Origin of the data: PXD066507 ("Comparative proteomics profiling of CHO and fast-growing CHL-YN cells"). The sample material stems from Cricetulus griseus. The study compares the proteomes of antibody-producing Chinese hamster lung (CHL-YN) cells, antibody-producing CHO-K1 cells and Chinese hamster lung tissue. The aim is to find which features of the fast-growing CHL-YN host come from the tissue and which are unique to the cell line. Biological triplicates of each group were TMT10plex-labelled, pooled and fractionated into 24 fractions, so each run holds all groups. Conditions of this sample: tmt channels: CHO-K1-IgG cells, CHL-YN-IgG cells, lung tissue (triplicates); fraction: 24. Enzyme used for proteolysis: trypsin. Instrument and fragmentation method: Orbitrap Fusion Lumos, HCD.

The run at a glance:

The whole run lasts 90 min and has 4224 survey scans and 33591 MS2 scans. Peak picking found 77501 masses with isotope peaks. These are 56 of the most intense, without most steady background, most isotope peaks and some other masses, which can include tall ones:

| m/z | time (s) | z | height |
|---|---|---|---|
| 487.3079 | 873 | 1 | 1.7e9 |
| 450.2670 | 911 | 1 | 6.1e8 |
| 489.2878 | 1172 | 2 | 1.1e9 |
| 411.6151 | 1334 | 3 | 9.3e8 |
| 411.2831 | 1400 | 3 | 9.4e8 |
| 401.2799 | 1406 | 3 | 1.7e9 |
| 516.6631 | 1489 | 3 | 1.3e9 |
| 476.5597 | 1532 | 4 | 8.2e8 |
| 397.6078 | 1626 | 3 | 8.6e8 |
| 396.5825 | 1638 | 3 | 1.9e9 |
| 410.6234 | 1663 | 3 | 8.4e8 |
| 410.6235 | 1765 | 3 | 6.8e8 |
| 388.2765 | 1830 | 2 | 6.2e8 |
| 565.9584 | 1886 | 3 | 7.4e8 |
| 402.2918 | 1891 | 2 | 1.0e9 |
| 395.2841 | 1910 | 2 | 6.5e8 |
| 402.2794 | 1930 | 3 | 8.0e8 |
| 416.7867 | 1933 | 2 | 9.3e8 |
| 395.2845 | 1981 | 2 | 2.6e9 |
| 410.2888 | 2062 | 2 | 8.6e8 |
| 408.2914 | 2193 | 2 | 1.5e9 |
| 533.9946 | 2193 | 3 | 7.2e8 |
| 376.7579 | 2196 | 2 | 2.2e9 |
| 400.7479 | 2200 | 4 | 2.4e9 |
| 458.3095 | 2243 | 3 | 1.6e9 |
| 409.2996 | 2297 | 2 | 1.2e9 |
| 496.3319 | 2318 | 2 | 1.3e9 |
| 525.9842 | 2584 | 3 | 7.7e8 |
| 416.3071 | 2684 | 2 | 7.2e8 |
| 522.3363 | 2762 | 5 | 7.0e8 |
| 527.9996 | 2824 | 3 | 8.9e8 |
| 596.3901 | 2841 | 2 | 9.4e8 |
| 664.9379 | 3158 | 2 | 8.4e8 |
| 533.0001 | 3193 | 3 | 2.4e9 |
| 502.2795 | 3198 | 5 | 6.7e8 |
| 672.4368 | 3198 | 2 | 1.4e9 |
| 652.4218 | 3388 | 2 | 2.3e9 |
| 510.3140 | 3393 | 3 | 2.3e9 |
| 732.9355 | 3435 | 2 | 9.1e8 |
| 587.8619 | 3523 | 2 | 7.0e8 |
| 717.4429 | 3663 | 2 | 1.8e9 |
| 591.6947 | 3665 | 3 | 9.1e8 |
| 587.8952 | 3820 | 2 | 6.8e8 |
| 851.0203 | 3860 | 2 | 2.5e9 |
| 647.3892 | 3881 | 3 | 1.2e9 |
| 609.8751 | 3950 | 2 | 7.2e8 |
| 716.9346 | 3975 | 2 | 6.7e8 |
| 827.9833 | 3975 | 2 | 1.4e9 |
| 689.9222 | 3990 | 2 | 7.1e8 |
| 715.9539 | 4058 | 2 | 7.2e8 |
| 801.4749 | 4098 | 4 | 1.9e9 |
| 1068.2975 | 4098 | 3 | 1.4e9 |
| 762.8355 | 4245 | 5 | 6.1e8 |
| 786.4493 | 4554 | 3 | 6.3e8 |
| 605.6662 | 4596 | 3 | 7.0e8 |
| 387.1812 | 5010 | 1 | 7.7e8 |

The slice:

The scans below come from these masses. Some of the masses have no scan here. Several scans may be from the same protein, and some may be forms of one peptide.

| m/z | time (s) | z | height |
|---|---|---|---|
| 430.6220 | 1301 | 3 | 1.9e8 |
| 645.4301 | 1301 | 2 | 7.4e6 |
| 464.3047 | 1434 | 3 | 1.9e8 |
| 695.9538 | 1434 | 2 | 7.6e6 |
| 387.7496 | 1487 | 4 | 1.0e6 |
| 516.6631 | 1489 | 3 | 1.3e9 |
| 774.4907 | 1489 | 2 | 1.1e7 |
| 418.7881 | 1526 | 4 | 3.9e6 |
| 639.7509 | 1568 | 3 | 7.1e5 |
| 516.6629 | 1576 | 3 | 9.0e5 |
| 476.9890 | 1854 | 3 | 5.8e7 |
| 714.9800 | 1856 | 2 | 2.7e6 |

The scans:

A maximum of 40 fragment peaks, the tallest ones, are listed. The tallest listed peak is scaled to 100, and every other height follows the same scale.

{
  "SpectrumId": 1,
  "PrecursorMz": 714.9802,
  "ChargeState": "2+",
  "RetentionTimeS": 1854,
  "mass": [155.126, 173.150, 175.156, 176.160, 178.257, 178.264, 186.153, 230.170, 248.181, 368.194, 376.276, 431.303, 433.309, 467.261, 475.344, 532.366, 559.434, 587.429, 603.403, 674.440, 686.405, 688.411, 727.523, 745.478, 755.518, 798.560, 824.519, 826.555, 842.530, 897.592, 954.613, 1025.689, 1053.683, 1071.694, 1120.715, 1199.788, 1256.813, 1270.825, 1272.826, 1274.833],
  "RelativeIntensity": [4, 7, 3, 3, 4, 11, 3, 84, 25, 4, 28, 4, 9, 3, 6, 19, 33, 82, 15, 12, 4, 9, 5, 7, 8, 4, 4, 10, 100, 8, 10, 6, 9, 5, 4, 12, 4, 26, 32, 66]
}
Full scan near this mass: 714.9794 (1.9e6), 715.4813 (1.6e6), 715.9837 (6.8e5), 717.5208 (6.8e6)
Sequence: [TMT6plex]-K[TMT6plex]PAAAGVK[TMT6plex], 99%
Peak identities: 376.28 is y(1) +K[TMT6plex], 475.34 is y(2) +V, 532.37 is y(3) +G, 603.40 is y(4) +A, 674.44 is y(5) +A, 745.48 is y(6) +A, 842.53 is y(7) +P, 587.43 is b(1) +[TMT6plex]-K[TMT6plex], 755.52 is b(3) +PA, 826.56 is b(4) +A, 897.59 is b(5) +A, 954.61 is b(6) +G, 1053.68 is b(7) +V, 559.43 is a(1), 727.52 is a(3), 798.56 is a(4), 1025.69 is a(7), 368.19 is internal-PAAAG, 467.26 is internal-PAAAGV, 230.17 is intact tag

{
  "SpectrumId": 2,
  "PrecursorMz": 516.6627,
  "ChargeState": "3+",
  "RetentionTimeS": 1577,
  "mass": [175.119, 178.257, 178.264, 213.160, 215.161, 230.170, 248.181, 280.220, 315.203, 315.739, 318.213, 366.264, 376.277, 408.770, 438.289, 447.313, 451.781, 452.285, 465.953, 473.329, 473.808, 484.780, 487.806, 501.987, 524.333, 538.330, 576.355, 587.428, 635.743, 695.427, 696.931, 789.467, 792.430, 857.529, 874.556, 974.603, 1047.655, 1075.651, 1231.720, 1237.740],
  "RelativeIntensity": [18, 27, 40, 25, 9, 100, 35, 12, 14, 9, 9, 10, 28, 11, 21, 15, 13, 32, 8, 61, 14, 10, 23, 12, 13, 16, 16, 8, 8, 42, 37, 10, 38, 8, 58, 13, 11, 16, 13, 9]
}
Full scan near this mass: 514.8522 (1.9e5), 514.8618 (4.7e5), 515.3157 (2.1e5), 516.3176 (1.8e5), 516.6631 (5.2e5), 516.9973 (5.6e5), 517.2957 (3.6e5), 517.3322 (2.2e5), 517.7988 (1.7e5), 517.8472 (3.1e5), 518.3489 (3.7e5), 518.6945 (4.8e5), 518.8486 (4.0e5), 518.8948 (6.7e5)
Sequence: [TMT6plex]-K[TMT6plex]ATGSATPK[TMT6plex], 99%
Peak identities: 376.28 is y(1) +K[TMT6plex], 473.33 is y(2) +P, 789.47 is y(6), 587.43 is b(1) +[TMT6plex]-K[TMT6plex], 408.77 is b(4)++ +ATG, 452.29 is b(5)++ +S, 974.60 is b(6) +A, 487.81 is b(6)++, 1075.65 is b(7) +T, 538.33 is b(7)++, 1047.66 is a(7), 230.17 is intact tag

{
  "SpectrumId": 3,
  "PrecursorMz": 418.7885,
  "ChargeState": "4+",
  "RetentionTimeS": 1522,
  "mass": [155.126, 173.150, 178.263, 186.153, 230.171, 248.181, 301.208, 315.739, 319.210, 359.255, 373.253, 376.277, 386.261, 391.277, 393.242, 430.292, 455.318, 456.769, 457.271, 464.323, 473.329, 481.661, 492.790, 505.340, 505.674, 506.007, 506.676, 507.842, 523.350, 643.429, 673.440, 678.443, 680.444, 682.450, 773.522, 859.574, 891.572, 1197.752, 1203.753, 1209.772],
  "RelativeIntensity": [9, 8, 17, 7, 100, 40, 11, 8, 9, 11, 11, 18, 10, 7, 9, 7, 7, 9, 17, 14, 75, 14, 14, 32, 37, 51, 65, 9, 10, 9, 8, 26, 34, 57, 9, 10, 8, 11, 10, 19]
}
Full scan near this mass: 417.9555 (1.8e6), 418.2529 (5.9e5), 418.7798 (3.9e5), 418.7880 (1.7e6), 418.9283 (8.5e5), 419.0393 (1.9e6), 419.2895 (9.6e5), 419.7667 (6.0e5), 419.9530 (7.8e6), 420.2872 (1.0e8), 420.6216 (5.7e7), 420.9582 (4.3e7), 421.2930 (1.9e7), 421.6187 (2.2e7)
Sequence: [TMT6plex]-AK[TMT6plex]SPK[TMT6plex]PK[TMT6plex], 99%
Peak identities: 376.28 is y(1) +K[TMT6plex], 473.33 is y(2) +P, 464.32 is y(4)++ +PK[TMT6plex], 507.84 is y(5)++ +S, 301.21 is b(1) +[TMT6plex]-A, 373.25 is b(3)++ +K[TMT6plex]S, 455.32 is y(2)-H2O, 230.17 is intact tag

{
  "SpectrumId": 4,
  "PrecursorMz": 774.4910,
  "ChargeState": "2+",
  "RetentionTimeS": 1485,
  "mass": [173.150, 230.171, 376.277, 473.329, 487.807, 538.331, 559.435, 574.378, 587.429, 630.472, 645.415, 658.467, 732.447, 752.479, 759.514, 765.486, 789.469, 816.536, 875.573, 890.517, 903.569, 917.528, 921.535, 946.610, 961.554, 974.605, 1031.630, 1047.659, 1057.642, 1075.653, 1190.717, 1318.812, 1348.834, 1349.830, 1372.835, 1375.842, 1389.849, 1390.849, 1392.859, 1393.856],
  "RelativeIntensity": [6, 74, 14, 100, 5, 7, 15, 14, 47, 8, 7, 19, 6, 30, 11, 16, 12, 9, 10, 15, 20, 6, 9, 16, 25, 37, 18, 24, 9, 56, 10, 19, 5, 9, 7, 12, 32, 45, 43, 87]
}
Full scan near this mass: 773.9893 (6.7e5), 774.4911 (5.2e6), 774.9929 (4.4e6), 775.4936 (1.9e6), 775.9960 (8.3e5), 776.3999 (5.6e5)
The same neutral mass as scan 2, at another charge, but 2 min earlier. The peaks in common include scan 2's b(1), b(6), b(6)++, b(7), b(7)++, y(1), y(2) and y(6).
Sequence: [TMT6plex]-K[TMT6plex]ATGSATPK[TMT6plex], 99%
Peak identities: 376.28 is y(1) +K[TMT6plex], 473.33 is y(2) +P, 574.38 is y(3) +T, 645.42 is y(4) +A, 732.45 is y(5) +S, 789.47 is y(6) +G, 890.52 is y(7) +T, 961.55 is y(8) +A, 587.43 is b(1) +[TMT6plex]-K[TMT6plex], 658.47 is b(2) +A, 759.51 is b(3) +T, 816.54 is b(4) +G, 903.57 is b(5) +S, 974.61 is b(6) +A, 487.81 is b(6)++, 1075.65 is b(7) +T, 538.33 is b(7)++, 1057.64 is b(7)-H2O, 559.44 is a(1), 630.47 is a(2), 875.57 is a(5), 946.61 is a(6), 1047.66 is a(7), 765.49 is prec-H2O++, 230.17 is intact tag

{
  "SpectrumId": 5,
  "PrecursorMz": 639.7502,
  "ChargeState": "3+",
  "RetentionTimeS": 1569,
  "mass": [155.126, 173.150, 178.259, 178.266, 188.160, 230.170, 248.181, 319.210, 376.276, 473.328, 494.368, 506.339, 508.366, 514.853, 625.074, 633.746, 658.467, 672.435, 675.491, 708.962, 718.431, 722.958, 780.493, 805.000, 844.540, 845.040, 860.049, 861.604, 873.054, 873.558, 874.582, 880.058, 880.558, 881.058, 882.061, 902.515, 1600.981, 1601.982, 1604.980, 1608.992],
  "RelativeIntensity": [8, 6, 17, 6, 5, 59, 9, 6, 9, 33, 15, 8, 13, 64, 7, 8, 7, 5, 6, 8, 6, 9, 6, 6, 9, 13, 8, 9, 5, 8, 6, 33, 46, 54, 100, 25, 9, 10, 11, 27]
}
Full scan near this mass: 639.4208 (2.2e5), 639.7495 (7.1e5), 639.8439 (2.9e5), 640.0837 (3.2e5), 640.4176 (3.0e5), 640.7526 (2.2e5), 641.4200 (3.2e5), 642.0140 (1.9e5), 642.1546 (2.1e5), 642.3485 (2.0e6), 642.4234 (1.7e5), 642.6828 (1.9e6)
Sequence: [TMT6plex]-AK[TMT6plex]K[TMT6plex]PSGSTPK[TMT6plex], 99%
Peak identities: 376.28 is y(1) +K[TMT6plex], 473.33 is y(2) +P, 718.43 is y(5) +GST, 902.52 is y(7) +PS, 658.47 is b(2) +[TMT6plex]-AK[TMT6plex], 508.37 is b(3)++ +K[TMT6plex], 672.44 is b(7)++, 722.96 is b(8)++ +T, 633.75 is prec-H2O+++, 230.17 is intact tag

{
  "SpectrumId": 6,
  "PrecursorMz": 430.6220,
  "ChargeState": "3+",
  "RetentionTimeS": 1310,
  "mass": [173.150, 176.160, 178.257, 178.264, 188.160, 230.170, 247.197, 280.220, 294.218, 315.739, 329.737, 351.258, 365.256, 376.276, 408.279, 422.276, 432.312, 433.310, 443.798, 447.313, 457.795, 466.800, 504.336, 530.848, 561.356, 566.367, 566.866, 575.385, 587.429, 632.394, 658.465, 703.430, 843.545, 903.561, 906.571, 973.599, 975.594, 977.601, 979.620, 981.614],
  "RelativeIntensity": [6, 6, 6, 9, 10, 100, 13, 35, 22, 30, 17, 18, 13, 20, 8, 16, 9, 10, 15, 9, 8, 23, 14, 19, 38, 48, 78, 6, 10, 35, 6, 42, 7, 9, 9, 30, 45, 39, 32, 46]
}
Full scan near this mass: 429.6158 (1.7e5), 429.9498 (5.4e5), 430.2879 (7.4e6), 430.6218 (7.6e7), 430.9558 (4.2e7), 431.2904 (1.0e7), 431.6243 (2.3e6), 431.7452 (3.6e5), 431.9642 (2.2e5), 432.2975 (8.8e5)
Sequence: [TMT6plex]-K[TMT6plex]AAGGAK[TMT6plex], 99%
Peak identities: 376.28 is y(1) +K[TMT6plex], 447.31 is y(2) +A, 504.34 is y(3) +G, 561.36 is y(4) +G, 632.39 is y(5) +A, 703.43 is y(6) +A, 587.43 is b(1) +[TMT6plex]-K[TMT6plex], 294.22 is b(1)++, 658.47 is b(2) +A, 329.74 is b(2)++, 365.26 is b(3)++ +A, 843.55 is b(5) +GG, 422.28 is b(5)++, 457.80 is b(6)++ +A, 230.17 is intact tag

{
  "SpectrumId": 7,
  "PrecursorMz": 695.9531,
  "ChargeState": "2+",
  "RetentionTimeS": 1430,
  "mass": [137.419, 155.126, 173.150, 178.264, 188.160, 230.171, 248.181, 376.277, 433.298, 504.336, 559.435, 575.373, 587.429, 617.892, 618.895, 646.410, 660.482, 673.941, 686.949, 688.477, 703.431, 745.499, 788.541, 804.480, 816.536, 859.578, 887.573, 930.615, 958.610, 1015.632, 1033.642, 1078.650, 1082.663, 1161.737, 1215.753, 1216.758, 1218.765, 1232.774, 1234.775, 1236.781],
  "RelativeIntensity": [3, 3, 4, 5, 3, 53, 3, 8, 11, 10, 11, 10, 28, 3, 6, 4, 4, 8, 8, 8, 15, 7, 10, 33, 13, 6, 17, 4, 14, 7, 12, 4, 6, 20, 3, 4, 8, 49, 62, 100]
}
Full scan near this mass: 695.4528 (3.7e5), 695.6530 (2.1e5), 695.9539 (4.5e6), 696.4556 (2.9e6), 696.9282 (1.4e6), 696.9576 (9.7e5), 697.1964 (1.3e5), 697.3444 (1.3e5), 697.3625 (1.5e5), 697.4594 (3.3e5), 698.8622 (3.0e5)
Sequence: [TMT6plex]-K[TMT6plex]TGAAAGK[TMT6plex], 99%
Peak identities: 376.28 is y(1) +K[TMT6plex], 433.30 is y(2) +G, 504.34 is y(3) +A, 575.37 is y(4) +A, 646.41 is y(5) +A, 703.43 is y(6) +G, 804.48 is y(7) +T, 587.43 is b(1) +[TMT6plex]-K[TMT6plex], 688.48 is b(2) +T, 745.50 is b(3) +G, 816.54 is b(4) +A, 887.57 is b(5) +A, 958.61 is b(6) +A, 1015.63 is b(7) +G, 559.44 is a(1), 660.48 is a(2), 788.54 is a(4), 859.58 is a(5), 930.62 is a(6), 686.95 is prec-H2O++, 230.17 is intact tag

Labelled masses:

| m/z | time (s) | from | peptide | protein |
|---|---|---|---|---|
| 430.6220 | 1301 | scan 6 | [TMT6plex]-K[TMT6plex]AAGGAK[TMT6plex] | a variant or close relative of Histone H2A type 1 (G3HDT6) |
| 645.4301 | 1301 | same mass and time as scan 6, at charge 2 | [TMT6plex]-K[TMT6plex]AAGGAK[TMT6plex] | a variant or close relative of Histone H2A type 1 (G3HDT6) |
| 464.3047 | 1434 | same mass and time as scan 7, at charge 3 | [TMT6plex]-K[TMT6plex]TGAAAGK[TMT6plex] | a variant or close relative of Histone H2A type 1 (G3HDT6) |
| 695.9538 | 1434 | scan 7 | [TMT6plex]-K[TMT6plex]TGAAAGK[TMT6plex] | a variant or close relative of Histone H2A type 1 (G3HDT6) |
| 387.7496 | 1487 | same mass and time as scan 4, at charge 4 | [TMT6plex]-K[TMT6plex]ATGSATPK[TMT6plex] | a variant or close relative of Histone H2A type 1 (G3HDT6) |
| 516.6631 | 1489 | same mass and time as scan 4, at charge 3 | [TMT6plex]-K[TMT6plex]ATGSATPK[TMT6plex] | a variant or close relative of Histone H2A type 1 (G3HDT6) |
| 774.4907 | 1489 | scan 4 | [TMT6plex]-K[TMT6plex]ATGSATPK[TMT6plex] | a variant or close relative of Histone H2A type 1 (G3HDT6) |
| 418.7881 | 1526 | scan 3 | [TMT6plex]-AK[TMT6plex]SPK[TMT6plex]PK[TMT6plex] | a variant or close relative of Histone H2A type 1 (G3HDT6) |
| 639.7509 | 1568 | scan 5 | [TMT6plex]-AK[TMT6plex]K[TMT6plex]PSGSTPK[TMT6plex] | a variant or close relative of Histone H2A type 1 (G3HDT6) |
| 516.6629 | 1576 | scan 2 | [TMT6plex]-K[TMT6plex]ATGSATPK[TMT6plex] | a variant or close relative of Histone H2A type 1 (G3HDT6) |
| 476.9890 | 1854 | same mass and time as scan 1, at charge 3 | [TMT6plex]-K[TMT6plex]PAAAGVK[TMT6plex] | a variant or close relative of Histone H2A type 1 (G3HDT6) |
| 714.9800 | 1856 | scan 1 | [TMT6plex]-K[TMT6plex]PAAAGVK[TMT6plex] | a variant or close relative of Histone H2A type 1 (G3HDT6) |

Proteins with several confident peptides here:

- Scans 1, 2, 3, 4, 5, 6 and 7: 6 peptides of Histone H2A type 1 (I79_008702, G3HDT6) or of its close relatives.